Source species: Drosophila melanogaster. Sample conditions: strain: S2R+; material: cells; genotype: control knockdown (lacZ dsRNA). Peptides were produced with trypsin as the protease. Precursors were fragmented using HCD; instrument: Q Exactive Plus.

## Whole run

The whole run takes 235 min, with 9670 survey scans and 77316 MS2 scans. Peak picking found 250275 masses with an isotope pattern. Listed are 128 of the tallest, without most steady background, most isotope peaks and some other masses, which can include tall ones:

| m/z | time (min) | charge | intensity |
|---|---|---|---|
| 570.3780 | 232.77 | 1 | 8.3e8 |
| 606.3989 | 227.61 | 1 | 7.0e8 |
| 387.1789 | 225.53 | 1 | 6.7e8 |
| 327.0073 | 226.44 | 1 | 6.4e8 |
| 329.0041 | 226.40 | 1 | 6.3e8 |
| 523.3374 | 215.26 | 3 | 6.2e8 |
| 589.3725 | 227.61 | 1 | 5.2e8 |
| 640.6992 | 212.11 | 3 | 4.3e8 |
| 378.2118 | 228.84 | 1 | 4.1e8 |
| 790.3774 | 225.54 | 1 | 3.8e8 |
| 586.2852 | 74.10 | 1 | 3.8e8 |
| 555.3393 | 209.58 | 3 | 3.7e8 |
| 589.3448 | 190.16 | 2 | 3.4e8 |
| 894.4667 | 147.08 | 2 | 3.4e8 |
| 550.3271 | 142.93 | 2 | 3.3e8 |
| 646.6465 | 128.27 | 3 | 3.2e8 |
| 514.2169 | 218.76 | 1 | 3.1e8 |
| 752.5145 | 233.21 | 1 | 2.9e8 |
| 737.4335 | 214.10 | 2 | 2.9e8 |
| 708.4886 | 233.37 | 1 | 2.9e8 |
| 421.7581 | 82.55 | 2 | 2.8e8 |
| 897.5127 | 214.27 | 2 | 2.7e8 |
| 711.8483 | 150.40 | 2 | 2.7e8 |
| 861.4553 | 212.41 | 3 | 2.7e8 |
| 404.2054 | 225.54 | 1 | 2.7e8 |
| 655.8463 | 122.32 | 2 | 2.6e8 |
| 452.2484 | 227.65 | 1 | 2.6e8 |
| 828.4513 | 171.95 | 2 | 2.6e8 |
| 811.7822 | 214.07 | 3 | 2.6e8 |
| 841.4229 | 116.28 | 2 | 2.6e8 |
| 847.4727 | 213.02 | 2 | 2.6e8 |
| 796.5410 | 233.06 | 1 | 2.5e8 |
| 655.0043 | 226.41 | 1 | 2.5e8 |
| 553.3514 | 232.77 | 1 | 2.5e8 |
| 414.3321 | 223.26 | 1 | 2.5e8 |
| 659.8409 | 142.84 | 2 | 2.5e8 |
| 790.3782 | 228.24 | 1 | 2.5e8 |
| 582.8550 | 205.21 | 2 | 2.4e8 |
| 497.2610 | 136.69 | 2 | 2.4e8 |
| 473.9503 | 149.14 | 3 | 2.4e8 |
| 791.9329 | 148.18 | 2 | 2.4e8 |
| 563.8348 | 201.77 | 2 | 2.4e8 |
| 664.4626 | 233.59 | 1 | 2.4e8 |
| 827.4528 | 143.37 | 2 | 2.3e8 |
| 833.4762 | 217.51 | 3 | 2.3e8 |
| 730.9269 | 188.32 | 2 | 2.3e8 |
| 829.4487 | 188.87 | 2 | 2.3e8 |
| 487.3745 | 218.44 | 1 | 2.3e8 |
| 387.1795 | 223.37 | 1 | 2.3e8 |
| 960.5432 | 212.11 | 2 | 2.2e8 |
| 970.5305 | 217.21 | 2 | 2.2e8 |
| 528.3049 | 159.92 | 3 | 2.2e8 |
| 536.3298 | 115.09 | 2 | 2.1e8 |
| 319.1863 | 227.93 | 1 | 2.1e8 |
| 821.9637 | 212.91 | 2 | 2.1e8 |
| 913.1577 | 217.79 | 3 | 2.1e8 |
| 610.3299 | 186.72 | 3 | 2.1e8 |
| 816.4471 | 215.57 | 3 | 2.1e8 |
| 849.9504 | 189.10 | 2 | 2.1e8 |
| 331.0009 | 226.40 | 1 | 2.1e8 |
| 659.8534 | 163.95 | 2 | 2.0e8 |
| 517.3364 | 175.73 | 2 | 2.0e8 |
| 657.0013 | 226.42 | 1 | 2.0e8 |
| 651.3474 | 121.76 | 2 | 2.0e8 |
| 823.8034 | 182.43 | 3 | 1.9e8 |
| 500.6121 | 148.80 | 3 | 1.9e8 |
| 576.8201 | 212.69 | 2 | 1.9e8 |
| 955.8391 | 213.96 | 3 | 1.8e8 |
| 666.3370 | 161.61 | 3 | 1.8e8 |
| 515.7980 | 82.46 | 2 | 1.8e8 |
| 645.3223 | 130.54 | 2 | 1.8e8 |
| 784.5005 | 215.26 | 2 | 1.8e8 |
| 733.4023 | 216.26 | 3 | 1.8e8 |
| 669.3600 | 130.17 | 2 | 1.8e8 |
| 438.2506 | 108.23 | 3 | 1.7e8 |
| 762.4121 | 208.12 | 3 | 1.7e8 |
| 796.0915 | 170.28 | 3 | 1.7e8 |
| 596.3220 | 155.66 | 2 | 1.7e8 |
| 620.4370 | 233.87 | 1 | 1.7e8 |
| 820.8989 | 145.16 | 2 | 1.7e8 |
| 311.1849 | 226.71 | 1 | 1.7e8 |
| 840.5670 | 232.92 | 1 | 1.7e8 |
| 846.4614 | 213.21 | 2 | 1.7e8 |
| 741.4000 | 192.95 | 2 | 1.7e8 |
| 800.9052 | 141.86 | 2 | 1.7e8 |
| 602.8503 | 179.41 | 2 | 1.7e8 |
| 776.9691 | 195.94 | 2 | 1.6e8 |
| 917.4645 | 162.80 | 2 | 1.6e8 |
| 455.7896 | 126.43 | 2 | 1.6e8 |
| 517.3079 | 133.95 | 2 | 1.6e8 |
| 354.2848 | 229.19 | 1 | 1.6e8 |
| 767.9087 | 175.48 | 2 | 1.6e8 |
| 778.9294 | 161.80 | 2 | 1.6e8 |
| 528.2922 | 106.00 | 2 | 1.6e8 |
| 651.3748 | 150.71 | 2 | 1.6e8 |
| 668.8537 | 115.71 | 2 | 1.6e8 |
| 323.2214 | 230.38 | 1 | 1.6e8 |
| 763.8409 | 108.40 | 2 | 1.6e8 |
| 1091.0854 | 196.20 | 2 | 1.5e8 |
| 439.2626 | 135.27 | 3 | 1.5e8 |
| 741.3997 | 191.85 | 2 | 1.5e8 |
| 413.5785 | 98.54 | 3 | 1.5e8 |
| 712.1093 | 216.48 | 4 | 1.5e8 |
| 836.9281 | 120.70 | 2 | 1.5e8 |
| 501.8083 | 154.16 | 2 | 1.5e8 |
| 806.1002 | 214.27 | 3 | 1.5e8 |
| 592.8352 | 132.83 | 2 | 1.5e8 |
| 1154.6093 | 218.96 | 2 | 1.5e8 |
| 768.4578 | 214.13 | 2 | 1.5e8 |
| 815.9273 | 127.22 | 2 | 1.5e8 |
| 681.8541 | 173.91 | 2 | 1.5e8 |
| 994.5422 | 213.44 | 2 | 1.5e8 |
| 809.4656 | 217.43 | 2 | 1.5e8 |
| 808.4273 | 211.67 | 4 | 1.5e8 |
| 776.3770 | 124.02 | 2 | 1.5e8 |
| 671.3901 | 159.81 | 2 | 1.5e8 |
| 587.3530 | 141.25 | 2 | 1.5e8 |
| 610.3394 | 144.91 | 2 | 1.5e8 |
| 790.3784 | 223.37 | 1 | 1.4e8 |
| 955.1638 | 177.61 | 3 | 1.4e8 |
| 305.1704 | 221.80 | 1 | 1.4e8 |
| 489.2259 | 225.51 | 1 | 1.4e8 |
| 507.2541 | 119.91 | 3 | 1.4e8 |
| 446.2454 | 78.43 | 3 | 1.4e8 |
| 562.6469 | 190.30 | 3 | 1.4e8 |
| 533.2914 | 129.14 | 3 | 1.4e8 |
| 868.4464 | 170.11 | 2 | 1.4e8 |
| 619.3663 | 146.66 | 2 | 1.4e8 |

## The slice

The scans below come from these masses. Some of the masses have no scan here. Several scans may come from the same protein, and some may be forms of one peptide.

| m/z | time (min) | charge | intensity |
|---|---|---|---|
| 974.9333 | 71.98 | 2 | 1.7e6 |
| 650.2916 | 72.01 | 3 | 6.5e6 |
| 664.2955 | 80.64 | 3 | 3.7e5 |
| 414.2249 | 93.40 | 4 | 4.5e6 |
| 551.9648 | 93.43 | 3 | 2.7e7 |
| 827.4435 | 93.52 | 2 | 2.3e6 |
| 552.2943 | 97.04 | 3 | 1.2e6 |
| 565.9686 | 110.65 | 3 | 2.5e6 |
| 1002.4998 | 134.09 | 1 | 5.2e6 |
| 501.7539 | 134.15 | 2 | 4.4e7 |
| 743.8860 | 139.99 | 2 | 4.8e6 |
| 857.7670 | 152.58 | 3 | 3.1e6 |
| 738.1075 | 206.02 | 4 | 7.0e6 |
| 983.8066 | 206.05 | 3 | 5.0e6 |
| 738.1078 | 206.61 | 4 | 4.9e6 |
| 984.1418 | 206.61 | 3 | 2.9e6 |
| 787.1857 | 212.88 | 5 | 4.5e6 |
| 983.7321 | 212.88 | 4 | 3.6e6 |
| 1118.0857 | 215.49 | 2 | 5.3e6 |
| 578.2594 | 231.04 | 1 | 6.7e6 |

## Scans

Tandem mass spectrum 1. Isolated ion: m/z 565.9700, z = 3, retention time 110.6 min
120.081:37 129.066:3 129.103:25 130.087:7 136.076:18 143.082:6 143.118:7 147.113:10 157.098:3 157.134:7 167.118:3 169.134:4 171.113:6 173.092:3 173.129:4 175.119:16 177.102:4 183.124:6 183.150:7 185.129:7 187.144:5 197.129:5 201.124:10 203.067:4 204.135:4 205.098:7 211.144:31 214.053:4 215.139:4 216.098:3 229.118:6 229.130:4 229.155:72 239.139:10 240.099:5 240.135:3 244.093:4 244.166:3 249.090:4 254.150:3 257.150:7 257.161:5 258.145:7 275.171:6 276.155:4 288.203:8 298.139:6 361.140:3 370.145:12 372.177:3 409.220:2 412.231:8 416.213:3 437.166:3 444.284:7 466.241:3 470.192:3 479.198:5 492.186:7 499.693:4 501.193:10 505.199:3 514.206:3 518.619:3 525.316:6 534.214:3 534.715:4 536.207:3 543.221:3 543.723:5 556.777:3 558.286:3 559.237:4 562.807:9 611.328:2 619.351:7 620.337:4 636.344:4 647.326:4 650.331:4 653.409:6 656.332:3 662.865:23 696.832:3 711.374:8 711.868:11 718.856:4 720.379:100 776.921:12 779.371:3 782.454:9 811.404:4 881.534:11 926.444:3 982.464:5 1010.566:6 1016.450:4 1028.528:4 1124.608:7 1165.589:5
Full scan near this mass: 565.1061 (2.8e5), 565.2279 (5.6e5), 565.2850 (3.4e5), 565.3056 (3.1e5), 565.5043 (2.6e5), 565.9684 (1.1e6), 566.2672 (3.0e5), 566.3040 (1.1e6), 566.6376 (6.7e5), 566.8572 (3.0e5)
Leading candidate: (+42.01)-TIDSLNEVEKLHQK (confidence 85%)
Assigned peaks: 129.103 [y(1)-H2O] | 130.087 [y(1)-NH3] | 147.113 [y(1)] | 173.129 [int SL-CO] | 201.124 [int SL] | 203.067 [int DS] | 216.098 [int NE-CO] | 229.118 [int ID] | 229.155 [a(2)] | 239.139 [b(2)-H2O] | 244.093 [int NE] | 257.150 [b(2)] | 257.161 [y(2)-H2O] | 258.145 [y(2)-NH3] | 275.171 [y(2)] | 372.177 [b(3)] | 412.231 [y(3)] | 525.316 [y(4)] | 562.807 [y(9) 2+] | 619.351 [y(10) 2+] | 653.409 [y(5)] | 662.865 [y(11) 2+] | 711.374 [b(12) 2+] | 711.868 [y(12)-NH3 2+] | 720.379 [y(12) 2+] | 776.921 [y(13) 2+] | 782.454 [y(6)] | 1010.566 [y(8)] | 1124.608 [y(9)]

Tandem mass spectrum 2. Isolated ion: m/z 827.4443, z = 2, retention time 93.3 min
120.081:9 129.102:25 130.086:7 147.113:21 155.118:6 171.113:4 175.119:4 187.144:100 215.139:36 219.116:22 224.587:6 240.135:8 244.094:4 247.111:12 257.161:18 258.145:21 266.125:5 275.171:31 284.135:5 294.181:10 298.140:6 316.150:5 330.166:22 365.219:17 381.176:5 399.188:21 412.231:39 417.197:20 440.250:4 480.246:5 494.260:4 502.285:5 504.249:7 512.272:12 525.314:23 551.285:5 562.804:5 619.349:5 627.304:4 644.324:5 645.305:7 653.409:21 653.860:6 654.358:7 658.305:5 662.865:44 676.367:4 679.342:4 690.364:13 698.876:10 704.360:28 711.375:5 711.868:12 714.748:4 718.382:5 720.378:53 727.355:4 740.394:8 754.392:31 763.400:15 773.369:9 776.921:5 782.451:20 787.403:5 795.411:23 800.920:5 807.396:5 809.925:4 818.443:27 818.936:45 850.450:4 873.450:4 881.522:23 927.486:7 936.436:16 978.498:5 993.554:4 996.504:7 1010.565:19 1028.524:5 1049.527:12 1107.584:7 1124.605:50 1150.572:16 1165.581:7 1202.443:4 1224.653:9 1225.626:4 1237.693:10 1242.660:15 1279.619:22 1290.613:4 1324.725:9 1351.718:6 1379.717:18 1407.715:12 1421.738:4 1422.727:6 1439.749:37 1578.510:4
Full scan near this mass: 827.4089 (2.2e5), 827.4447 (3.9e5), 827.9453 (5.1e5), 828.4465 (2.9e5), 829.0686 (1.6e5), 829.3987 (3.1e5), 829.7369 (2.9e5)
Compared with scan 1, the neutral mass is about 42.01 Da lighter. Shared peaks include scan 1's y(6), y(8), y(9), y(9) 2+, y(10) 2+, y(11) 2+, y(12) 2+ and y(13) 2+. Moved by the same mass, divided by the ion's charge: scan 1's b(2) to 215.139, b(3) to 330.166, b(12) 2+ to 690.364.
Leading candidate: TIDSLNEVEKLHQK (confidence 99%)
Assigned peaks: 129.102 [y(1)-H2O] | 130.086 [y(1)-NH3] | 147.113 [y(1)] | 187.144 [a(2)] | 215.139 [b(2)] | 244.094 [int NE] | 257.161 [y(2)-H2O] | 258.145 [y(2)-NH3] | 266.125 [int HQ] | 275.171 [y(2)] | 298.140 [int IDS-H2O] | 316.150 [int IDS] | 330.166 [b(3)] | 399.188 [b(4)-H2O] | 412.231 [y(3)] | 417.197 [b(4)] | 512.272 [b(5)-H2O] | 525.314 [y(4)] | 562.804 [y(9) 2+] | 619.349 [y(10) 2+] | 627.304 [b(6)-NH3] | 644.324 [b(6)] | 653.409 [y(5)] | 653.860 [y(11)-H2O 2+] | 654.358 [y(11)-NH3 2+] | 662.865 [y(11) 2+] | 690.364 [b(12) 2+] | 711.375 [y(12)-H2O 2+] | 711.868 [y(12)-NH3 2+] | 720.378 [y(12) 2+] | 754.392 [b(13) 2+] | 773.369 [b(7)] | 776.921 [y(13) 2+] | 782.451 [y(6)] | 818.443 [parent-H2O 2+] | 818.936 [parent-NH3 2+] | 881.522 [y(7)] | 1010.565 [y(8)] | 1107.584 [y(9)-NH3] | 1124.605 [y(9)] | 1224.653 [b(11)-H2O] | 1225.626 [b(11)-NH3] | 1237.693 [y(10)] | 1242.660 [b(11)] | 1324.725 [y(11)] | 1351.718 [a(12)] | 1379.717 [b(12)] | 1421.738 [y(12)-H2O] | 1422.727 [y(12)-NH3] | 1439.749 [y(12)]
Another precursor seems to contribute: M(+15.99)VKETIEQQADAFK [z=2] - 247.111 [b(2)] | 294.181 [y(2)] | 365.219 [y(3)] | 480.246 [y(4)] | 504.249 [b(4)] | 551.285 [y(5)] | 679.342 [y(6)] | 718.382 [b(6)] | 807.396 [y(7)] | 936.436 [y(8)] | 1049.527 [y(9)] | 1150.572 [y(10)] | 1279.619 [y(11)] | 1407.715 [y(12)]

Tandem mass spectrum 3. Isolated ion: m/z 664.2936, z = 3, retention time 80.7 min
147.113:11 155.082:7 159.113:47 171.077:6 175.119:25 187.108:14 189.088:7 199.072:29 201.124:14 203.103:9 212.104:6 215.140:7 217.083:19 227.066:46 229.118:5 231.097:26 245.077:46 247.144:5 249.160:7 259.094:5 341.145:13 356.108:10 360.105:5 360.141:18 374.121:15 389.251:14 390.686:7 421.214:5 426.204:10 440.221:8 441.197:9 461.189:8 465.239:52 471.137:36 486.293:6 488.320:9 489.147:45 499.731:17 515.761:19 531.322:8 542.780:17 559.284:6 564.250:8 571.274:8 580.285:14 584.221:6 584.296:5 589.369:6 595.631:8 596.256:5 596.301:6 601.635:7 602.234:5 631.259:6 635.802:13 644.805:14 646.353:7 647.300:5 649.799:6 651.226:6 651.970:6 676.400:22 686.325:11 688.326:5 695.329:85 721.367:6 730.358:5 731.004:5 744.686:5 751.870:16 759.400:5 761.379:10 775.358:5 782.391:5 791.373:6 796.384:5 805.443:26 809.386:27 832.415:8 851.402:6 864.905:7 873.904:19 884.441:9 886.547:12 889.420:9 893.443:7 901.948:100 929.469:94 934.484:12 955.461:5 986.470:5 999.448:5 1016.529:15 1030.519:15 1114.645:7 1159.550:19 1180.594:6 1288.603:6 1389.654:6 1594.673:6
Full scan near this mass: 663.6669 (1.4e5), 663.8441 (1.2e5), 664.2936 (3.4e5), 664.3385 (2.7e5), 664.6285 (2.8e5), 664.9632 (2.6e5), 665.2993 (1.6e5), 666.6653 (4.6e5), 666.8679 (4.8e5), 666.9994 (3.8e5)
Leading candidate: (+42.01)-SDEDITEETPADDKVER (confidence 80%)
Assigned peaks: 175.119 [y(1)] | 201.124 [int DI-CO] | 203.103 [int TE-CO] | 215.140 [int IT] | 217.083 [a(2)] | 227.066 [b(2)-H2O] | 229.118 [int DI] | 231.097 [int TE] | 245.077 [b(2)] | 259.094 [int EE] | 356.108 [b(3)-H2O] | 360.105 [int DED] | 360.141 [int TEE] | 374.121 [b(3)] | 461.189 [int TEET] | 465.239 [y(8) 2+] | 471.137 [b(4)-H2O] | 489.147 [b(4)] | 515.761 [y(9) 2+] | 531.322 [y(4)] | 571.274 [y(10)-H2O 2+] | 580.285 [y(10) 2+] | 584.221 [b(5)-H2O] | 602.234 [b(5)] | 635.802 [y(11)-H2O 2+] | 644.805 [y(11) 2+] | 646.353 [y(5)] | 686.325 [y(12)-H2O 2+] | 695.329 [y(12) 2+] | 751.870 [y(13) 2+] | 761.379 [y(6)] | 809.386 [y(14) 2+] | 832.415 [y(7)] | 864.905 [y(15)-H2O 2+] | 873.904 [y(15) 2+] | 929.469 [y(8)] | 1030.519 [y(9)] | 1159.550 [y(10)] | 1288.603 [y(11)] | 1389.654 [y(12)]

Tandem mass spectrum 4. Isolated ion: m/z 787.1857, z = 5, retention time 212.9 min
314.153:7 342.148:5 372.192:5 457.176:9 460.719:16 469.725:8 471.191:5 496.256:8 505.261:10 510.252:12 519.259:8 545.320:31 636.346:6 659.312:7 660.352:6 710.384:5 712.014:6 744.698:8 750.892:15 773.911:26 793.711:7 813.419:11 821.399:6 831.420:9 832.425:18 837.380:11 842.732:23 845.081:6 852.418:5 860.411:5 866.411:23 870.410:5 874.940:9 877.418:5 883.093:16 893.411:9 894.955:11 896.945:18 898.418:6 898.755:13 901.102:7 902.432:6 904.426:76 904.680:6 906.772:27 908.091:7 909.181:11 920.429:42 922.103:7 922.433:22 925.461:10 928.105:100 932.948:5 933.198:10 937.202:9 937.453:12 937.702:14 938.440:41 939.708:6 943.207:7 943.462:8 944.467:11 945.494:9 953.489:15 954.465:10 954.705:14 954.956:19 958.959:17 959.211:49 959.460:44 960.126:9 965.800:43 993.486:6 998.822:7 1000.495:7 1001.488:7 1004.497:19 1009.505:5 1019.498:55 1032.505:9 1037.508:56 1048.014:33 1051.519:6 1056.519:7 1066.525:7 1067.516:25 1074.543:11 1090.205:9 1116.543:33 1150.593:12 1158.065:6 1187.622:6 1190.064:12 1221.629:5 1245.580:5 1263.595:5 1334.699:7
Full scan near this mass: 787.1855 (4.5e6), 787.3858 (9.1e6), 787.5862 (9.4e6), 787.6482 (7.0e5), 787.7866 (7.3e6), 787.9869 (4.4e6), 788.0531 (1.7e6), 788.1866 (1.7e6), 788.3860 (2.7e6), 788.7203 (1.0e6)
Leading candidate: VSIC(+125.05)HTATVIANAFM(+15.99)HSGTTSDQFLRDNLDWLAR (confidence 99%)
Assigned peaks: 314.153 [int IC(+125.05)-CO] | 342.148 [int IC(+125.05)] | 460.719 [b(8)-H2O 2+] | 469.725 [b(8) 2+] | 510.252 [b(9)-H2O 2+] | 519.259 [b(9) 2+] | 545.320 [y(4)] | 636.346 [y(10) 2+] | 660.352 [y(5)] | 744.698 [y(19) 3+] | 773.911 [y(12) 2+] | 793.711 [y(20) 3+] | 831.420 [y(13) 2+] | 842.732 [y(21) 3+] | 866.411 [y(22) 3+] | 874.940 [y(14) 2+] | 904.426 [y(23) 3+] | 920.429 [b(8)-H2O] | 925.461 [y(15) 2+] | 928.105 [y(24) 3+] | 938.440 [b(8)] | 965.800 [y(25) 3+] | 998.822 [y(26) 3+] | 1004.497 [y(17) 2+] | 1019.498 [b(9)-H2O] | 1032.505 [y(27) 3+] | 1037.508 [b(9)] | 1048.014 [y(18) 2+] | 1116.543 [y(19) 2+] | 1150.593 [b(10)] | 1158.065 [y(20)-CH4SO 2+] | 1190.064 [y(20) 2+] | 1221.629 [b(11)] | 1263.595 [y(21) 2+]

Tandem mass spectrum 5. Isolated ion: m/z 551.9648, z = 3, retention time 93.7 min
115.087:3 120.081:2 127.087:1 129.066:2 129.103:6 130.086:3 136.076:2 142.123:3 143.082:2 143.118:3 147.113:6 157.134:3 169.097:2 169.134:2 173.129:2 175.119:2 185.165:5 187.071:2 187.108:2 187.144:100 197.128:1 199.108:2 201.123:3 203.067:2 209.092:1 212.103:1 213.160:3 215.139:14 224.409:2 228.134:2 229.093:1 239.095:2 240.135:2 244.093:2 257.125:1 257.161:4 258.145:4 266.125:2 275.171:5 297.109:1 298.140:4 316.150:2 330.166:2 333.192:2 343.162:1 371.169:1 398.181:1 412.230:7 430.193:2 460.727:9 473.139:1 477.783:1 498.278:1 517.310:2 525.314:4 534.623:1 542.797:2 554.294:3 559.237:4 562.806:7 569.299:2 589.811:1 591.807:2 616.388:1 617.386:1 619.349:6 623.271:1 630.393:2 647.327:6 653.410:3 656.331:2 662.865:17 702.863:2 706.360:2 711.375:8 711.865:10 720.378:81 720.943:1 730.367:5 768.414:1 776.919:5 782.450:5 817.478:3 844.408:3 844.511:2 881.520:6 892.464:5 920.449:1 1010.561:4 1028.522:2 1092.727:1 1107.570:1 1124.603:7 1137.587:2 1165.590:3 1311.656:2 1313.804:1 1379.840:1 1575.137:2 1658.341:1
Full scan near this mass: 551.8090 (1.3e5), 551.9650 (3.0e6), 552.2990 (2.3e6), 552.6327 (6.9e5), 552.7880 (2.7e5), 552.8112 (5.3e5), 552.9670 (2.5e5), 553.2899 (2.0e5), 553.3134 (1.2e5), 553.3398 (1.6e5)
The same neutral mass as scan 2, at another charge and at about the same time. The peaks in common include that scan's y(7), y(8), y(9), y(9) 2+, y(10) 2+, y(11) 2+, y(12) 2+ and y(13) 2+.
Leading candidate: TIDSLNEVEKLHQK (confidence 99%)
Assigned peaks: 129.103 [y(1)-H2O] | 130.086 [y(1)-NH3] | 147.113 [y(1)] | 173.129 [int SL-CO] | 187.144 [a(2)] | 197.128 [b(2)-H2O] | 201.123 [int SL] | 203.067 [int DS] | 215.139 [b(2)] | 228.134 [int LN] | 244.093 [int NE] | 257.161 [y(2)-H2O] | 258.145 [y(2)-NH3] | 266.125 [int HQ] | 275.171 [y(2)] | 298.140 [int IDS-H2O] | 316.150 [int IDS] | 330.166 [b(3)] | 343.162 [int NEV] | 412.230 [y(3)] | 430.193 [int DSLN] | 525.314 [y(4)] | 554.294 [y(9)-NH3 2+] | 562.806 [y(9) 2+] | 619.349 [y(10) 2+] | 653.410 [y(5)] | 662.865 [y(11) 2+] | 711.375 [y(12)-H2O 2+] | 711.865 [y(12)-NH3 2+] | 720.378 [y(12) 2+] | 768.414 [y(13)-NH3 2+] | 776.919 [y(13) 2+] | 782.450 [y(6)] | 881.520 [y(7)] | 1010.561 [y(8)] | 1107.570 [y(9)-NH3] | 1124.603 [y(9)]
Another precursor seems to contribute: AANNPNWWK [z=2] - 143.082 [b(2)] | 257.125 [b(3)] | 333.192 [y(2)] | 371.169 [b(4)] | 730.367 [y(5)] | 844.408 [y(6)]

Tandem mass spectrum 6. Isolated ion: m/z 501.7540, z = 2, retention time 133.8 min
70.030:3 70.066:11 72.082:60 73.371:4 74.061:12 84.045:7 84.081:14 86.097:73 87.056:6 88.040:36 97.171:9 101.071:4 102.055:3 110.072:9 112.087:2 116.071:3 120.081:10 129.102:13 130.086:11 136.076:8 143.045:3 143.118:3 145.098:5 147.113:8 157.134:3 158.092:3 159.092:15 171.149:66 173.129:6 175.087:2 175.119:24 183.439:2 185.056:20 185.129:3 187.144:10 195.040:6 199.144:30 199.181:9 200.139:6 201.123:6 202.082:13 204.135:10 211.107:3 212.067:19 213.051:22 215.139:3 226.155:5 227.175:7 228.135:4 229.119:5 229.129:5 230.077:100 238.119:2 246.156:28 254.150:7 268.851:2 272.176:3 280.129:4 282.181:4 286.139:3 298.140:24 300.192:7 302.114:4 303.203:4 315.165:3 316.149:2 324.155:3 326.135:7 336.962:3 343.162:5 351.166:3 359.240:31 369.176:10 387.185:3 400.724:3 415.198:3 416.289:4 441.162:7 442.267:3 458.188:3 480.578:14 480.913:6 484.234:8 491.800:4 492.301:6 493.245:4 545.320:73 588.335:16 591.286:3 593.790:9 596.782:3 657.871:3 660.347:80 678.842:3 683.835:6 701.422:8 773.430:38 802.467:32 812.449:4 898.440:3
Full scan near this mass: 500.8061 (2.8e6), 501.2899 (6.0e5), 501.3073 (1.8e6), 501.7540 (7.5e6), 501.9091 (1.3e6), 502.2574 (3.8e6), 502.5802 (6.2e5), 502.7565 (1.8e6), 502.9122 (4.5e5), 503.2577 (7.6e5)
Leading candidate: DNLDWLAR (confidence 99%)
Assigned peaks: 86.097 [imm(L/I)] | 87.056 [imm(N)] | 88.040 [a(1)] | 112.087 [imm(R-NH3)] | 157.134 [int LA-CO] | 158.092 [y(1)-NH3] | 159.092 [imm(W)] | 175.119 [y(1)] | 185.129 [int LA] | 200.139 [int NL-CO] | 201.123 [int LD-CO] | 202.082 [a(2)] | 212.067 [b(2)-H2O] | 213.051 [b(2)-NH3] | 228.135 [int NL] | 229.119 [int LD] | 229.129 [y(2)-NH3] | 230.077 [b(2)] | 246.156 [y(2)] | 302.114 [int DW] | 315.165 [a(3)] | 326.135 [b(3)-NH3] | 343.162 [b(3)] | 359.240 [y(3)] | 415.198 [int LDW] | 441.162 [b(4)-NH3] | 458.188 [b(4)] | 493.245 [parent-NH3 2+] | 545.320 [y(4)] | 660.347 [y(5)] | 773.430 [y(6)]

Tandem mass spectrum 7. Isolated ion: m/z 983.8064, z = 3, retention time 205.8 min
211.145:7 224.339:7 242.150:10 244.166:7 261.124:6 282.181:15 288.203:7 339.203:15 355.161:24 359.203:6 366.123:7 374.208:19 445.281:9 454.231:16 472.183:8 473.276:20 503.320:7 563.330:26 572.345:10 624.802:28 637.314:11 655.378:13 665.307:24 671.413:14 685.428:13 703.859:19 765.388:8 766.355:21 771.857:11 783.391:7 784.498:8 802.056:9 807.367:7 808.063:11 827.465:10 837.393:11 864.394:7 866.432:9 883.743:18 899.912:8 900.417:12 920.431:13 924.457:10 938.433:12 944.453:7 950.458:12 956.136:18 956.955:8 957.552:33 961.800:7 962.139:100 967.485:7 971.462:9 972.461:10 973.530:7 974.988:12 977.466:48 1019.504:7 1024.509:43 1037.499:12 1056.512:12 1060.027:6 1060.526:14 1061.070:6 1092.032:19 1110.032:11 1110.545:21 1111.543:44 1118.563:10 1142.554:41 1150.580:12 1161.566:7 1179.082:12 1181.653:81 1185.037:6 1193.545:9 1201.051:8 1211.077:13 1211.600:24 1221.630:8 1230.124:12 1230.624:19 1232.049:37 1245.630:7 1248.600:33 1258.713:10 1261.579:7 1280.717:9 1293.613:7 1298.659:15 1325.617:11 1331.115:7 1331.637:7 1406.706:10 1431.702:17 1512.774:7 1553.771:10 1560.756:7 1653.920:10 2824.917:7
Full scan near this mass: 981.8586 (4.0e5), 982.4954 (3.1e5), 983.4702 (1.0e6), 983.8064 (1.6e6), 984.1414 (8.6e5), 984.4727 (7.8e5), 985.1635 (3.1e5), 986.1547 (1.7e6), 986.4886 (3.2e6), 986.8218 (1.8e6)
Leading candidate: VSIC(+125.05)HTATVIANAFM(+15.99)HSGTTSDQFLR selected as M+1 (confidence 99%)
Assigned peaks: 282.181 [b(3)-H2O] | 288.203 [y(2)] | 563.330 [y(4)] | 624.802 [y(11) 2+] | 637.314 [a(5)] | 665.307 [b(5)] | 703.859 [b(13) 2+] | 765.388 [y(6)] | 766.355 [b(6)] | 771.857 [y(13) 2+] | 807.367 [y(14) 2+] | 837.393 [b(7)] | 864.394 [y(15) 2+] | 866.432 [y(7)] | 883.743 [y(23) 3+] | 899.912 [y(16) 2+] | 900.417 [y(16) 2+ iso1] | 920.431 [b(8)-H2O] | 938.433 [b(8)] | 950.458 [y(8)-NH3] | 962.139 [parent-CH4SO 3+] | 967.485 [y(8)] | 977.466 [parent-H2O 3+] | 1019.504 [b(9)-H2O] | 1024.509 [y(9)] | 1037.499 [b(9)] | 1056.512 [y(19) 2+] | 1060.027 [y(20)-CH4SO 2+] | 1060.526 [y(20)-CH4SO 2+ iso1] | 1092.032 [y(20) 2+] | 1111.543 [y(10)] | 1142.554 [y(21) 2+] | 1179.082 [y(22)-CH4SO 2+] | 1185.037 [b(22)-NH3 2+] | 1193.545 [b(22) 2+] | 1211.077 [y(22) 2+] | 1221.630 [b(11)] | 1248.600 [y(11)] | 1331.115 [b(24) 2+] | 1331.637 [y(12)-CH4SO] | 1406.706 [b(13)] | 1553.771 [b(14)]

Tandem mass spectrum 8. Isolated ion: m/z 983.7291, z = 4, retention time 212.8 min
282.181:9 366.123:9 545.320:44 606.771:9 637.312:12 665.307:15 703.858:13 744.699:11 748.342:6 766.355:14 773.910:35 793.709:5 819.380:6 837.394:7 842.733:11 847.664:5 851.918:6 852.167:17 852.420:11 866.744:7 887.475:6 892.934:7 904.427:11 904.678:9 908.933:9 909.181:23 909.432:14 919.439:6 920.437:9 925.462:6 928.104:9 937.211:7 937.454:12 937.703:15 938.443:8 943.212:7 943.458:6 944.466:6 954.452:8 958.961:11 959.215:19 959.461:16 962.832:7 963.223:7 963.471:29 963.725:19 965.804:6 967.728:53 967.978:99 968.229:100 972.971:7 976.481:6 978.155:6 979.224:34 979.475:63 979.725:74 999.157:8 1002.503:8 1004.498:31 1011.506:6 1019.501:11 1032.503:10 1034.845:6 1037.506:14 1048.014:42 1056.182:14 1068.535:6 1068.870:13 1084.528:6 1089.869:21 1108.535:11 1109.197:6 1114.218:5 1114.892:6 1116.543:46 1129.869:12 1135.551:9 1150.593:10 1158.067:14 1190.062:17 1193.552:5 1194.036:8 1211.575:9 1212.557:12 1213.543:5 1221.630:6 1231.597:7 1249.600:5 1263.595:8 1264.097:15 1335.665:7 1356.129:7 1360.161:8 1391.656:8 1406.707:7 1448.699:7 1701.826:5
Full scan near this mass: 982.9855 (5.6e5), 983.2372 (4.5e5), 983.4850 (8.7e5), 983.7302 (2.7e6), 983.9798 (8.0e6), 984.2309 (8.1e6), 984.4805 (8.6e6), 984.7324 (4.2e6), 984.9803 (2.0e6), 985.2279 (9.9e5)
Same neutral mass as scan 4, at another charge and at about the same time. Recurring here: that scan's y(20) 2+, y(20) 3+, y(21) 2+, y(21) 3+, y(23) 3+, y(24) 3+, y(25) 3+ and y(27) 3+.
Leading candidate: VSIC(+125.05)HTATVIANAFM(+15.99)HSGTTSDQFLRDNLDWLAR (confidence 99%)
Assigned peaks: 282.181 [b(3)-H2O] | 366.123 [int C(+125.05)H] | 545.320 [y(4)] | 637.312 [a(5)] | 665.307 [b(5)] | 703.858 [b(13) 2+] | 744.699 [y(19) 3+] | 748.342 [b(6)-H2O] | 766.355 [b(6)] | 773.910 [y(12) 2+] | 793.709 [y(20) 3+] | 819.380 [b(7)-H2O] | 837.394 [b(7)] | 842.733 [y(21) 3+] | 887.475 [y(7)] | 904.427 [y(23) 3+] | 908.933 [y(31) 4+] | 909.181 [y(31) 4+ iso1] | 909.432 [y(31) 4+ iso2] | 919.439 [b(16) 2+] | 920.437 [b(8)-H2O] | 925.462 [y(15) 2+] | 928.104 [y(24) 3+] | 938.443 [b(8)] | 958.961 [y(33) 4+] | 959.215 [y(33) 4+ iso1] | 959.461 [y(33) 4+ iso2] | 965.804 [y(25) 3+] | 967.728 [parent-CH4SO 4+] | 967.978 [parent-CH4SO 4+ iso1] | 968.229 [parent-CH4SO 4+ iso2] | 979.224 [parent-H2O 4+] | 979.475 [parent-NH3 4+] | 979.725 [parent-NH3 4+ iso1] | 1002.503 [y(8)] | 1004.498 [y(17) 2+] | 1019.501 [b(9)-H2O] | 1032.503 [y(27) 3+] | 1037.506 [b(9)] | 1048.014 [y(18) 2+] | 1056.182 [y(28) 3+] | 1089.869 [y(29) 3+] | 1116.543 [y(19) 2+] | 1129.869 [b(30) 3+] | 1135.551 [y(30) 3+] | 1150.593 [b(10)] | 1158.067 [y(20)-CH4SO 2+] | 1190.062 [y(20) 2+] | 1193.552 [b(22) 2+] | 1211.575 [y(31) 3+] | 1221.630 [b(11)] | 1231.597 [y(21)-CH4SO 2+] | 1263.595 [y(21) 2+] | 1264.097 [y(21) 2+ iso1] | 1335.665 [b(12)] | 1356.129 [y(23) 2+] | 1391.656 [y(24) 2+] | 1406.707 [b(13)]

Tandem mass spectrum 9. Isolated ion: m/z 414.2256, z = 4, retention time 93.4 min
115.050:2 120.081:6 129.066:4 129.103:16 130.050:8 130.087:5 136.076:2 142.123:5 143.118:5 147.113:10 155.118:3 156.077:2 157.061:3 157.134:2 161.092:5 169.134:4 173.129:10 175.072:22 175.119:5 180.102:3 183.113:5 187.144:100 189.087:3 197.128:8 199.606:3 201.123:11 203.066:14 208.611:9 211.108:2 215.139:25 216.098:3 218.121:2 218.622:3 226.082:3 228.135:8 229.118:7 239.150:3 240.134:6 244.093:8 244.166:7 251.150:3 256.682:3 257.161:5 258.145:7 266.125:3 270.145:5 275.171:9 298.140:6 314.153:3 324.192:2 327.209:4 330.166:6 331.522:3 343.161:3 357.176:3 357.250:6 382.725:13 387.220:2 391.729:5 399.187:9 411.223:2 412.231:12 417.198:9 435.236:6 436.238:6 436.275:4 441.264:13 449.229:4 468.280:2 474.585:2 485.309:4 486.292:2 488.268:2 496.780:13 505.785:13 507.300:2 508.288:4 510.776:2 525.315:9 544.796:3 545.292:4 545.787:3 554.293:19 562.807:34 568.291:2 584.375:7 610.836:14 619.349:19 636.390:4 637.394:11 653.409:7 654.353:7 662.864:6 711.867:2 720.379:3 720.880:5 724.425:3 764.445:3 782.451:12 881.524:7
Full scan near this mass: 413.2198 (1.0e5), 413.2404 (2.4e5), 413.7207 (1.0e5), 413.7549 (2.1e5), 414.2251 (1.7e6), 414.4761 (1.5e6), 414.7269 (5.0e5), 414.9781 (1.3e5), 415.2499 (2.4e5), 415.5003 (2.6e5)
The same neutral mass as scan 5, at another charge and at about the same time. Recurring here: that scan's y(4), y(5), y(6), y(7), y(9) 2+, y(10) 2+, y(11) 2+ and y(12) 2+.
Leading candidate: TIDSLNEVEKLHQK (confidence 99%)
Assigned peaks: 129.103 [y(1)-H2O] | 130.087 [y(1)-NH3] | 147.113 [y(1)] | 173.129 [int SL-CO] | 175.072 [int DS-CO] | 183.113 [int SL-H2O] | 187.144 [a(2)] | 197.128 [b(2)-H2O] | 201.123 [int SL] | 203.066 [int DS] | 215.139 [b(2)] | 216.098 [int NE-CO] | 226.082 [int NE-H2O] | 228.135 [int LN] | 229.118 [int ID] | 244.093 [int NE] | 251.150 [int LH] | 257.161 [y(2)-H2O] | 258.145 [y(2)-NH3] | 266.125 [int HQ] | 275.171 [y(2)] | 327.209 [y(5) 2+] | 330.166 [b(3)] | 343.161 [int NEV] | 357.176 [int LNE] | 382.725 [y(6)-H2O 2+] | 391.729 [y(6) 2+] | 399.187 [b(4)-H2O] | 412.231 [y(3)] | 417.198 [b(4)] | 441.264 [y(7) 2+] | 496.780 [y(8)-H2O 2+] | 505.785 [y(8) 2+] | 507.300 [y(4)-H2O] | 508.288 [y(4)-NH3] | 525.315 [y(4)] | 554.293 [y(9)-NH3 2+] | 562.807 [y(9) 2+] | 610.836 [y(10)-NH3 2+] | 619.349 [y(10) 2+] | 653.409 [y(5)] | 654.353 [y(11)-NH3 2+] | 662.864 [y(11) 2+] | 711.867 [y(12)-NH3 2+] | 720.379 [y(12) 2+] | 764.445 [y(6)-H2O] | 782.451 [y(6)] | 881.524 [y(7)]

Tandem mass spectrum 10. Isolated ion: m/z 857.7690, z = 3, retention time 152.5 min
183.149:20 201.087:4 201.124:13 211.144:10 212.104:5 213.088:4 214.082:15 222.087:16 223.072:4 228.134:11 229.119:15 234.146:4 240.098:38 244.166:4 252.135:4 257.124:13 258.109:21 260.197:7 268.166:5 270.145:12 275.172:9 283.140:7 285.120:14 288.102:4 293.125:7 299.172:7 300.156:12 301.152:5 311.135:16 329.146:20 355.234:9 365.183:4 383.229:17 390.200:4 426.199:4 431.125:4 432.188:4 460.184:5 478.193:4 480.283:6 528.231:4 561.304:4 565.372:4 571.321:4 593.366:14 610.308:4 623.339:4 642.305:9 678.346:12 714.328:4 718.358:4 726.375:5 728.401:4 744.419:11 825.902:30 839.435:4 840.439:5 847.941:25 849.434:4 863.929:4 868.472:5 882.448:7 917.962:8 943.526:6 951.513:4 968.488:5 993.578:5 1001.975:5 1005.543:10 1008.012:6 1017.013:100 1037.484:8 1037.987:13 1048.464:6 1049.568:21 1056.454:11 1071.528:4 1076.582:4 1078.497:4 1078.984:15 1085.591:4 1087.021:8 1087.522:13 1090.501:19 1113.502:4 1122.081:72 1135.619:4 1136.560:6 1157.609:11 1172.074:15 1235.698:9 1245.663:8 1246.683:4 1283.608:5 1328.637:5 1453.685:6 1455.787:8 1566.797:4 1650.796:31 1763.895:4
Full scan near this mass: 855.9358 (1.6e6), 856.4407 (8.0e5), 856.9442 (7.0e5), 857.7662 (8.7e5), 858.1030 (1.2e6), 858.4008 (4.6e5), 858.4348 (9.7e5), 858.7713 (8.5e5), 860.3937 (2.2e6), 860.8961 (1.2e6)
Leading candidate: (+42.01)-NTAPIPTALPSTFKPQGTTSEDGAK (confidence 40%)
Assigned peaks: 183.149 [int PI-CO] | 201.124 [y(2)-NH3] | 211.144 [int PI] | 240.098 [b(2)-H2O] | 252.135 [int TAP-H2O] | 258.109 [b(2)] | 270.145 [int TAP] | 275.172 [y(3)] | 283.140 [int PQG] | 301.152 [a(3)] | 311.135 [b(3)-H2O] | 329.146 [b(3)] | 383.229 [int TAPI] | 390.200 [y(4)] | 426.199 [b(4)] | 480.283 [int PIPTA] | 561.304 [int PSTFK] | 593.366 [int PIPTAL] | 825.902 [y(16) 2+] | 882.448 [y(17) 2+] | 917.962 [y(18) 2+] | 968.488 [y(19) 2+] | 1008.012 [y(20)-H2O 2+] | 1017.013 [y(20) 2+] | 1090.501 [y(11)] | 1122.081 [y(22) 2+] | 1157.609 [y(23) 2+] | 1650.796 [y(16)] | 1763.895 [y(17)]

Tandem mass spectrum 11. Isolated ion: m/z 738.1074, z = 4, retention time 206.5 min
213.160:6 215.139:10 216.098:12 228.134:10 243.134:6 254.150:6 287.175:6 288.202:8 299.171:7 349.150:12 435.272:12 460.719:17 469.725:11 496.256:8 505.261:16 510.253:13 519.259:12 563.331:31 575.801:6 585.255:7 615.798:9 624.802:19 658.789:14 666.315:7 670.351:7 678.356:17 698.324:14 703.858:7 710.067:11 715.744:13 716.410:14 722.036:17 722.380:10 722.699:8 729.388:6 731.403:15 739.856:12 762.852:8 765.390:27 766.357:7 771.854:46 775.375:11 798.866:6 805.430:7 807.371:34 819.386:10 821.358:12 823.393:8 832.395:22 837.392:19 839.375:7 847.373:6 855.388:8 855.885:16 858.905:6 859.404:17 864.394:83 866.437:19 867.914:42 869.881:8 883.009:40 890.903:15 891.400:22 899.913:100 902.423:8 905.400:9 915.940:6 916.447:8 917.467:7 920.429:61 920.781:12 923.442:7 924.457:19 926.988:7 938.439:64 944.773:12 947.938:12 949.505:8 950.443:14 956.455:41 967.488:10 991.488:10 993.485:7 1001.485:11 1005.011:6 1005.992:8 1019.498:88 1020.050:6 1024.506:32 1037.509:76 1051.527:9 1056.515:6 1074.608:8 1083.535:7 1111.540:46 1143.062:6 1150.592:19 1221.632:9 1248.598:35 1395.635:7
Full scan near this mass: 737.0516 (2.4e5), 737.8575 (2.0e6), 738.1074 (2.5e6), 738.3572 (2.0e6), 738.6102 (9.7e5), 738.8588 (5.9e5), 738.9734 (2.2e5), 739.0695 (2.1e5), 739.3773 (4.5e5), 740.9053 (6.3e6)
Leading candidate: VSIC(+125.05)HTATVIANAFM(+15.99)HSGTTSDQFLR selected as M+1 (confidence 99%)
Assigned peaks: 213.160 [int VI] | 288.202 [y(2)] | 299.171 [int IAN] | 435.272 [y(3)] | 460.719 [b(8)-H2O 2+] | 469.725 [b(8) 2+] | 510.253 [b(9)-H2O 2+] | 519.259 [b(9) 2+] | 563.331 [y(4)] | 575.801 [b(10) 2+] | 615.798 [y(11)-H2O 2+] | 624.802 [y(11) 2+] | 678.356 [y(5)] | 698.324 [y(12) 2+] | 703.858 [b(13) 2+] | 739.856 [y(13)-CH4SO 2+] | 762.852 [y(13)-H2O 2+] | 765.390 [y(6)] | 766.357 [b(6)] | 771.854 [y(13) 2+] | 775.375 [y(14)-CH4SO 2+] | 798.866 [y(14)-NH3 2+] | 807.371 [y(14) 2+] | 819.386 [b(7)-H2O] | 832.395 [y(15)-CH4SO 2+] | 837.392 [b(7)] | 855.388 [y(15)-H2O 2+] | 855.885 [y(15)-NH3 2+] | 864.394 [y(15) 2+] | 866.437 [y(7)] | 867.914 [y(16)-CH4SO 2+] | 890.903 [y(16)-H2O 2+] | 891.400 [y(16)-NH3 2+] | 899.913 [y(16) 2+] | 920.429 [b(8)-H2O] | 924.457 [y(17)-CH4SO 2+] | 938.439 [b(8)] | 947.938 [y(17)-NH3 2+] | 950.443 [y(25) 3+] | 956.455 [y(17) 2+] | 967.488 [y(8)] | 1005.992 [y(18) 2+] | 1019.498 [b(9)-H2O] | 1024.506 [y(9)] | 1037.509 [b(9)] | 1056.515 [y(19) 2+] | 1111.540 [y(10)] | 1150.592 [b(10)] | 1221.632 [b(11)] | 1248.598 [y(11)] | 1395.635 [y(12)]

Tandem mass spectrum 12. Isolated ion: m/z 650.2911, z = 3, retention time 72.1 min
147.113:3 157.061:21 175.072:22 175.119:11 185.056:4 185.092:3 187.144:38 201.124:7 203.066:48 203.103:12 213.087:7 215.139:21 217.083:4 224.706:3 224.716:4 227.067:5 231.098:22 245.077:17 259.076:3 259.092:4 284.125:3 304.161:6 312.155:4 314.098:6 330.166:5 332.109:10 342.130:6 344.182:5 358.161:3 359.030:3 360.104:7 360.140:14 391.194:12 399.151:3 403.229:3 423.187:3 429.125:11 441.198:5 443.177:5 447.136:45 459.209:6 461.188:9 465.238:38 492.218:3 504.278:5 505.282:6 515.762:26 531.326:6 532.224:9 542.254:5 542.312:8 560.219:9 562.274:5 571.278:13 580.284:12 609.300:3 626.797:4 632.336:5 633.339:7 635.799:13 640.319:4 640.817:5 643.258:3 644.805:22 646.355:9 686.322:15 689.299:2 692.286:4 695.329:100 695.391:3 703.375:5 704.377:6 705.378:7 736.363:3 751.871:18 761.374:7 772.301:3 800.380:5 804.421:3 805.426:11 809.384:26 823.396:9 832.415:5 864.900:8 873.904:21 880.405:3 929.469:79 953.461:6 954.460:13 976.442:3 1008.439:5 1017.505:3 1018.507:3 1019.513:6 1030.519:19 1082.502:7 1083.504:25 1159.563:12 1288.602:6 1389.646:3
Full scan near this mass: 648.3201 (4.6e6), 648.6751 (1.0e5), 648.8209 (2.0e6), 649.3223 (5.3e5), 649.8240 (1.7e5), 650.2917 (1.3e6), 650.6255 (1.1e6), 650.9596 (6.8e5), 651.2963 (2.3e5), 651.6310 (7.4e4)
Leading candidate: SDEDITEETPADDKVER (confidence 99%)
Assigned peaks: 175.072 [a(2)] | 175.119 [y(1)] | 185.056 [b(2)-H2O] | 187.144 [int IT-CO] | 203.066 [b(2)] | 203.103 [int TE-CO] | 213.087 [int TE-H2O] | 215.139 [int IT] | 217.083 [int DE-CO] | 227.067 [int DE-H2O] | 231.098 [int TE] | 245.077 [int DE] | 259.092 [int EE] | 284.125 [int PAD] | 304.161 [y(2)] | 312.155 [int DIT-H2O] | 314.098 [b(3)-H2O] | 330.166 [int DIT] | 332.109 [b(3)] | 342.130 [int TEE-H2O] | 344.182 [int ITE] | 358.161 [int EDI] | 360.104 [int DED] | 360.140 [int TEE] | 399.151 [int PADD] | 403.229 [y(3)] | 429.125 [b(4)-H2O] | 447.136 [b(4)] | 459.209 [int EDIT] | 461.188 [int TEET] | 465.238 [y(8) 2+] | 515.762 [y(9) 2+] | 531.326 [y(4)] | 532.224 [a(5)] | 560.219 [b(5)] | 571.278 [y(10)-H2O 2+] | 580.284 [y(10) 2+] | 635.799 [y(11)-H2O 2+] | 643.258 [b(6)-H2O] | 644.805 [y(11) 2+] | 646.355 [y(5)] | 686.322 [y(12)-H2O 2+] | 695.329 [y(12) 2+] | 751.871 [y(13) 2+] | 761.374 [y(6)] | 772.301 [b(7)-H2O] | 800.380 [y(14)-H2O 2+] | 809.384 [y(14) 2+] | 832.415 [y(7)] | 864.900 [y(15)-H2O 2+] | 873.904 [y(15) 2+] | 929.469 [y(8)] | 1030.519 [y(9)] | 1159.563 [y(10)] | 1288.602 [y(11)] | 1389.646 [y(12)]

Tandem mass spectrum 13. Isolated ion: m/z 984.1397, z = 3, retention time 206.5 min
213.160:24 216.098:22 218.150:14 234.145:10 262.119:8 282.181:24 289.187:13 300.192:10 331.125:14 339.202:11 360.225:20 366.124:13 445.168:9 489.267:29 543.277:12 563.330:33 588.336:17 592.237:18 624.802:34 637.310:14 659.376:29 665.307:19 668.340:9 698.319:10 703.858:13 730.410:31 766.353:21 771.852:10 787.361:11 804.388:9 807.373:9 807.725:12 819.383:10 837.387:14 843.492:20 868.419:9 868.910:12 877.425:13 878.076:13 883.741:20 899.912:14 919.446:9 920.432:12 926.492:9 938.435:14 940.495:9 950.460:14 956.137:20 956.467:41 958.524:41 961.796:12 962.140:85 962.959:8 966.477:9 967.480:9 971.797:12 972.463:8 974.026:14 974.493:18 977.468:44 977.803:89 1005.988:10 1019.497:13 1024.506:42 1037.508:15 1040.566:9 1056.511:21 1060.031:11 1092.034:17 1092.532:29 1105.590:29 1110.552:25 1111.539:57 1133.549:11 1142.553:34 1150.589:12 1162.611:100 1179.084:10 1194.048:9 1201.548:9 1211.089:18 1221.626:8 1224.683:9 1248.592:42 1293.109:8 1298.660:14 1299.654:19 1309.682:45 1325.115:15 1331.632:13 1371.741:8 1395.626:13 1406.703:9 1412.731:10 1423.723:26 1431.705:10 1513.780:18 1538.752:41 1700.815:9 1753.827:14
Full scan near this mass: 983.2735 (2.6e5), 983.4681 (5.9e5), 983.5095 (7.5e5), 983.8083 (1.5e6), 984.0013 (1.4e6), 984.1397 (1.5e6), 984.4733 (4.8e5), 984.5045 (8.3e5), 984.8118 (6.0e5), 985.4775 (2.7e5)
Leading candidate: VSIC(+125.05)HTATVIANAFM(+15.99)HSGTTSDQFLR selected as M+2 (confidence 99%)
Assigned peaks: 213.160 [int VI] | 282.181 [b(3)-H2O] | 300.192 [b(3)] | 331.125 [int SDQ] | 366.124 [int C(+125.05)H] | 563.330 [y(4)] | 624.802 [y(11) 2+] | 637.310 [a(5)] | 665.307 [b(5)] | 668.340 [b(12) 2+] | 698.319 [y(12) 2+] | 703.858 [b(13) 2+] | 766.353 [b(6)] | 771.852 [y(13) 2+] | 807.373 [y(14) 2+] | 819.383 [b(7)-H2O] | 837.387 [b(7)] | 883.741 [y(23) 3+] | 899.912 [y(16) 2+] | 919.446 [b(16) 2+] | 920.432 [b(8)-H2O] | 938.435 [b(8)] | 950.460 [y(8)-NH3] | 956.467 [y(17) 2+] | 962.140 [parent-CH4SO 3+] | 962.959 [b(17) 2+] | 967.480 [y(8)] | 977.468 [parent-H2O 3+] | 977.803 [parent-NH3 3+] | 1005.988 [y(18) 2+] | 1019.497 [b(9)-H2O] | 1024.506 [y(9)] | 1037.508 [b(9)] | 1056.511 [y(19) 2+] | 1060.031 [y(20)-CH4SO 2+] | 1092.034 [y(20) 2+] | 1092.532 [y(20) 2+ iso1] | 1110.552 [y(21)-CH4SO 2+] | 1111.539 [y(10)] | 1133.549 [y(21)-H2O 2+] | 1142.553 [y(21) 2+] | 1150.589 [b(10)] | 1179.084 [y(22)-CH4SO 2+] | 1211.089 [y(22) 2+] | 1221.626 [b(11)] | 1248.592 [y(11)] | 1293.109 [y(23)-CH4SO 2+] | 1325.115 [y(23) 2+] | 1331.632 [y(12)-CH4SO] | 1395.626 [y(12)] | 1406.703 [b(13)] | 1700.815 [b(15)]

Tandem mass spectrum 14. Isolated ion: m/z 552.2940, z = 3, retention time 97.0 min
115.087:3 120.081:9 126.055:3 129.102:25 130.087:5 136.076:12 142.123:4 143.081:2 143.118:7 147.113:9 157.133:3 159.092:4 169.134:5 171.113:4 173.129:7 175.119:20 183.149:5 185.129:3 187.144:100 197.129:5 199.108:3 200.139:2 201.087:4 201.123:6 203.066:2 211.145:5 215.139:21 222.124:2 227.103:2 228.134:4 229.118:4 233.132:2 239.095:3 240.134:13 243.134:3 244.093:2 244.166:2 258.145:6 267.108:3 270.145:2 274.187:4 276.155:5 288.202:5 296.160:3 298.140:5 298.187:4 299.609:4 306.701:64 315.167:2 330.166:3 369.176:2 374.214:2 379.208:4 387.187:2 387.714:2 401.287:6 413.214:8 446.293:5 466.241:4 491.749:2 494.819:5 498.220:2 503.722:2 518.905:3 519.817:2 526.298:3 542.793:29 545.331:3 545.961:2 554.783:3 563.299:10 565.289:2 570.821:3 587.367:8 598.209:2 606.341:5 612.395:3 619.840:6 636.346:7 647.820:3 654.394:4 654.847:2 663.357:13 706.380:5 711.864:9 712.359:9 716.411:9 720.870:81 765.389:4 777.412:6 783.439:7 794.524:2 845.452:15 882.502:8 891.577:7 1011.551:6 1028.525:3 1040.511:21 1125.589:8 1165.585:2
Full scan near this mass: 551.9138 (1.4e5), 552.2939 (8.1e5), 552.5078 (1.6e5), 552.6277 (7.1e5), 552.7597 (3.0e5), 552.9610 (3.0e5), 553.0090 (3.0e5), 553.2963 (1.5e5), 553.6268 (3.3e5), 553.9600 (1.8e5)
Against scan 2, this peptide measures about 0.99 Da heavier. Shared peaks include that scan's b(2), b(3) and y(1). Moved by the same mass: that scan's y(2) to 276.155, y(3) to 413.214, y(4) to 526.298, y(5) to 654.394, y(6) to 783.439.
Leading candidate: TIDSLNEVEKLHQ(+0.98)K (confidence 99%)
Assigned peaks: 129.102 [y(1)-H2O] | 130.087 [y(1)-NH3] | 147.113 [y(1)] | 173.129 [int SL-CO] | 187.144 [a(2)] | 197.129 [b(2)-H2O] | 200.139 [int LN-CO] | 201.123 [int SL] | 203.066 [int DS] | 215.139 [b(2)] | 228.134 [int LN] | 229.118 [int ID] | 244.093 [int NE] | 258.145 [y(2)-H2O] | 267.108 [int HQ(+0.98)] | 276.155 [y(2)] | 315.167 [int SLN] | 330.166 [b(3)] | 413.214 [y(3)] | 526.298 [y(4)] | 554.783 [y(9)-NH3 2+] | 563.299 [y(9) 2+] | 565.289 [b(10) 2+] | 619.840 [y(10) 2+] | 654.394 [y(5)] | 654.847 [y(11)-NH3 2+] | 663.357 [y(11) 2+] | 711.864 [y(12)-H2O 2+] | 712.359 [y(12)-NH3 2+] | 720.870 [y(12) 2+] | 777.412 [y(13) 2+] | 783.439 [y(6)] | 882.502 [y(7)] | 1011.551 [y(8)] | 1125.589 [y(9)]

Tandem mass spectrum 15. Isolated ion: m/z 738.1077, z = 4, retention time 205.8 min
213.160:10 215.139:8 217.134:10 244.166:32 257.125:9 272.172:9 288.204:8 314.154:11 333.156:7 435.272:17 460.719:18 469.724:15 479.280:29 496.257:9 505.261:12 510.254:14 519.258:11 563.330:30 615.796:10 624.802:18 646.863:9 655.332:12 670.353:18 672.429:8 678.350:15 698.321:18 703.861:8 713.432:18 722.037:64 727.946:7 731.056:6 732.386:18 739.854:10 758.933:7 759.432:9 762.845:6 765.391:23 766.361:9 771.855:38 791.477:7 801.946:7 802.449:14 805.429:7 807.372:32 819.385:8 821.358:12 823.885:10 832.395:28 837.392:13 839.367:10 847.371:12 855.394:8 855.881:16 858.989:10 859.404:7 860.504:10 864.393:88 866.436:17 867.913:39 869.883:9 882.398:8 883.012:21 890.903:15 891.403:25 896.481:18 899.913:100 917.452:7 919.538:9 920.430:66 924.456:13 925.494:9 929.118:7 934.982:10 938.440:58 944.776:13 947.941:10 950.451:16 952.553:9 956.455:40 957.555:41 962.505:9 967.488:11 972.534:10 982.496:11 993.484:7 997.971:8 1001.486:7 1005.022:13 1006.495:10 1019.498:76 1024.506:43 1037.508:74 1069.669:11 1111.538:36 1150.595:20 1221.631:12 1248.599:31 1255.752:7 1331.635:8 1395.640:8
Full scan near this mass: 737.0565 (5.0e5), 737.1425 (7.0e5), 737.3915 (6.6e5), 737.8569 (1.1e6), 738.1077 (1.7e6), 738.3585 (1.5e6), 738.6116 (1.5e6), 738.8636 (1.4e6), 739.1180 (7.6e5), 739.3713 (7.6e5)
Leading candidate: VSIC(+125.05)HTATVIANAFM(+15.99)HSGTTSDQFLR selected as M+1 (confidence 99%)
Assigned peaks: 213.160 [int VI] | 257.125 [int ANA] | 288.204 [y(2)] | 333.156 [b(5) 2+] | 435.272 [y(3)] | 460.719 [b(8)-H2O 2+] | 469.724 [b(8) 2+] | 510.254 [b(9)-H2O 2+] | 519.258 [b(9) 2+] | 563.330 [y(4)] | 615.796 [y(11)-H2O 2+] | 624.802 [y(11) 2+] | 698.321 [y(12) 2+] | 703.861 [b(13) 2+] | 739.854 [y(13)-CH4SO 2+] | 762.845 [y(13)-H2O 2+] | 765.391 [y(6)] | 766.361 [b(6)] | 771.855 [y(13) 2+] | 807.372 [y(14) 2+] | 819.385 [b(7)-H2O] | 832.395 [y(15)-CH4SO 2+] | 837.392 [b(7)] | 855.394 [y(15)-H2O 2+] | 855.881 [y(15)-NH3 2+] | 864.393 [y(15) 2+] | 866.436 [y(7)] | 867.913 [y(16)-CH4SO 2+] | 890.903 [y(16)-H2O 2+] | 891.403 [y(16)-NH3 2+] | 899.913 [y(16) 2+] | 920.430 [b(8)-H2O] | 924.456 [y(17)-CH4SO 2+] | 938.440 [b(8)] | 947.941 [y(17)-NH3 2+] | 950.451 [y(25) 3+] | 956.455 [y(17) 2+] | 967.488 [y(8)] | 1006.495 [y(9)-H2O] | 1019.498 [b(9)-H2O] | 1024.506 [y(9)] | 1037.508 [b(9)] | 1111.538 [y(10)] | 1150.595 [b(10)] | 1221.631 [b(11)] | 1248.599 [y(11)] | 1331.635 [y(12)-CH4SO] | 1395.640 [y(12)]

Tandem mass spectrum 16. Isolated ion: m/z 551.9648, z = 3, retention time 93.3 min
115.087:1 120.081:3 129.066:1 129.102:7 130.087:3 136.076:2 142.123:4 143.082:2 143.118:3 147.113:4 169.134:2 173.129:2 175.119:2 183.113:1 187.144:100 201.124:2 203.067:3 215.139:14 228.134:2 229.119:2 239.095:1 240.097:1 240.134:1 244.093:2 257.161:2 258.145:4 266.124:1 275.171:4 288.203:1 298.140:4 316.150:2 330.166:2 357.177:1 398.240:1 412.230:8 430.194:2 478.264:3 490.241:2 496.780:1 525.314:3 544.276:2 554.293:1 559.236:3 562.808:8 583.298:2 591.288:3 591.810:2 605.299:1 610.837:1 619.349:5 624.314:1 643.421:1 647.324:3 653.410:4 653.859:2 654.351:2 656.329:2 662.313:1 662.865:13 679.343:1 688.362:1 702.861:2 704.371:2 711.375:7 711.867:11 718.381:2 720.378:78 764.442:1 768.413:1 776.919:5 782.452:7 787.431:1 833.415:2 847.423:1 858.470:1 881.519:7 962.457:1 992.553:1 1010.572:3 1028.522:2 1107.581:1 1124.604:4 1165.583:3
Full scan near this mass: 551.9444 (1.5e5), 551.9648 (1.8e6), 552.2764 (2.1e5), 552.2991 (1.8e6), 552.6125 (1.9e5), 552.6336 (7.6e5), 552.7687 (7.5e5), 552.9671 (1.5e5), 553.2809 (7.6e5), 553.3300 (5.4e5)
The same precursor as scan 5 and at about the same time. The peaks in common include that scan's y(7), y(8), y(9), y(9) 2+, y(10) 2+, y(11) 2+, y(12) 2+ and y(13) 2+.
Leading candidate: TIDSLNEVEKLHQK (confidence 99%)
Assigned peaks: 129.102 [y(1)-H2O] | 130.087 [y(1)-NH3] | 147.113 [y(1)] | 173.129 [int SL-CO] | 183.113 [int SL-H2O] | 187.144 [a(2)] | 201.124 [int SL] | 203.067 [int DS] | 215.139 [b(2)] | 228.134 [int LN] | 229.119 [int ID] | 244.093 [int NE] | 257.161 [y(2)-H2O] | 258.145 [y(2)-NH3] | 266.124 [int HQ] | 275.171 [y(2)] | 298.140 [int IDS-H2O] | 316.150 [int IDS] | 330.166 [b(3)] | 357.177 [int LNE] | 412.230 [y(3)] | 430.194 [int DSLN] | 496.780 [y(8)-H2O 2+] | 525.314 [y(4)] | 554.293 [y(9)-NH3 2+] | 562.808 [y(9) 2+] | 610.837 [y(10)-NH3 2+] | 619.349 [y(10) 2+] | 653.410 [y(5)] | 653.859 [y(11)-H2O 2+] | 654.351 [y(11)-NH3 2+] | 662.865 [y(11) 2+] | 711.375 [y(12)-H2O 2+] | 711.867 [y(12)-NH3 2+] | 720.378 [y(12) 2+] | 764.442 [y(6)-H2O] | 768.413 [y(13)-NH3 2+] | 776.919 [y(13) 2+] | 782.452 [y(6)] | 881.519 [y(7)] | 992.553 [y(8)-H2O] | 1010.572 [y(8)] | 1107.581 [y(9)-NH3] | 1124.604 [y(9)]
Another precursor seems to contribute: M(+15.99)VKETIEQQADAFK [z=3] - 605.299 [b(5)] | 679.343 [y(6)] | 718.381 [b(6)] | 847.423 [b(7)]

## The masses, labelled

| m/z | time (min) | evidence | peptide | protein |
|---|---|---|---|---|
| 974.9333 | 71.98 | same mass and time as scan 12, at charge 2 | SDEDITEETPADDKVER | Rpn2 |
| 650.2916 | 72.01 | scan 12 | SDEDITEETPADDKVER | Rpn2 |
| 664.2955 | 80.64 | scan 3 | (+42.01)-SDEDITEETPADDKVER (uncertain) | Rpn2, if the peptide is right |
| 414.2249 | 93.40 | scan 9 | TIDSLNEVEKLHQK | Rpn2 |
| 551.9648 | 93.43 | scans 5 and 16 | TIDSLNEVEKLHQK | Rpn2 |
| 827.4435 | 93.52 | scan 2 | TIDSLNEVEKLHQK | Rpn2 |
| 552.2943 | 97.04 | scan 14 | TIDSLNEVEKLHQ(+0.98)K | Rpn2 |
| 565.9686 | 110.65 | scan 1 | (+42.01)-TIDSLNEVEKLHQK | Rpn2 |
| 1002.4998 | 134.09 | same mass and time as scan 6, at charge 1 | DNLDWLAR | Rpn2 |
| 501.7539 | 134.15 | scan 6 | DNLDWLAR | Rpn2 |
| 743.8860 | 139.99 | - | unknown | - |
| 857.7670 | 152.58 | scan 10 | (+42.01)-NTAPIPTALPSTFKPQGTTSEDGAK (only a guess) | Rpn2, if the peptide is right |
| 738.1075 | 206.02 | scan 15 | VSIC(+125.05)HTATVIANAFM(+15.99)HSGTTSDQFLR selected as M+1 | Rpn2 |
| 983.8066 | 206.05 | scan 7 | VSIC(+125.05)HTATVIANAFM(+15.99)HSGTTSDQFLR selected as M+1 | Rpn2 |
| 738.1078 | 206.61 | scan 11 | VSIC(+125.05)HTATVIANAFM(+15.99)HSGTTSDQFLR selected as M+1 | Rpn2 |
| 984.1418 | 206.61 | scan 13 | VSIC(+125.05)HTATVIANAFM(+15.99)HSGTTSDQFLR selected as M+2 | Rpn2 |
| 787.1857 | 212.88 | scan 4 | VSIC(+125.05)HTATVIANAFM(+15.99)HSGTTSDQFLRDNLDWLAR | Rpn2 |
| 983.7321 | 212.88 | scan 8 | VSIC(+125.05)HTATVIANAFM(+15.99)HSGTTSDQFLRDNLDWLAR | Rpn2 |
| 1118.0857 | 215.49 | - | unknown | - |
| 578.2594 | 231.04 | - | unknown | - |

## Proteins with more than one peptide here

- Scans 1, 2, 4, 5, 6, 7, 8, 9, 11, 12, 13, 14, 15 and 16: 5 peptides of 26S proteasome non-ATPase regulatory subunit 1 (Rpn2, Q9V3P6). These scans cover residues 305-335 and 377-410 of its 1020 residues. Scans 3 and 10 may belong here too.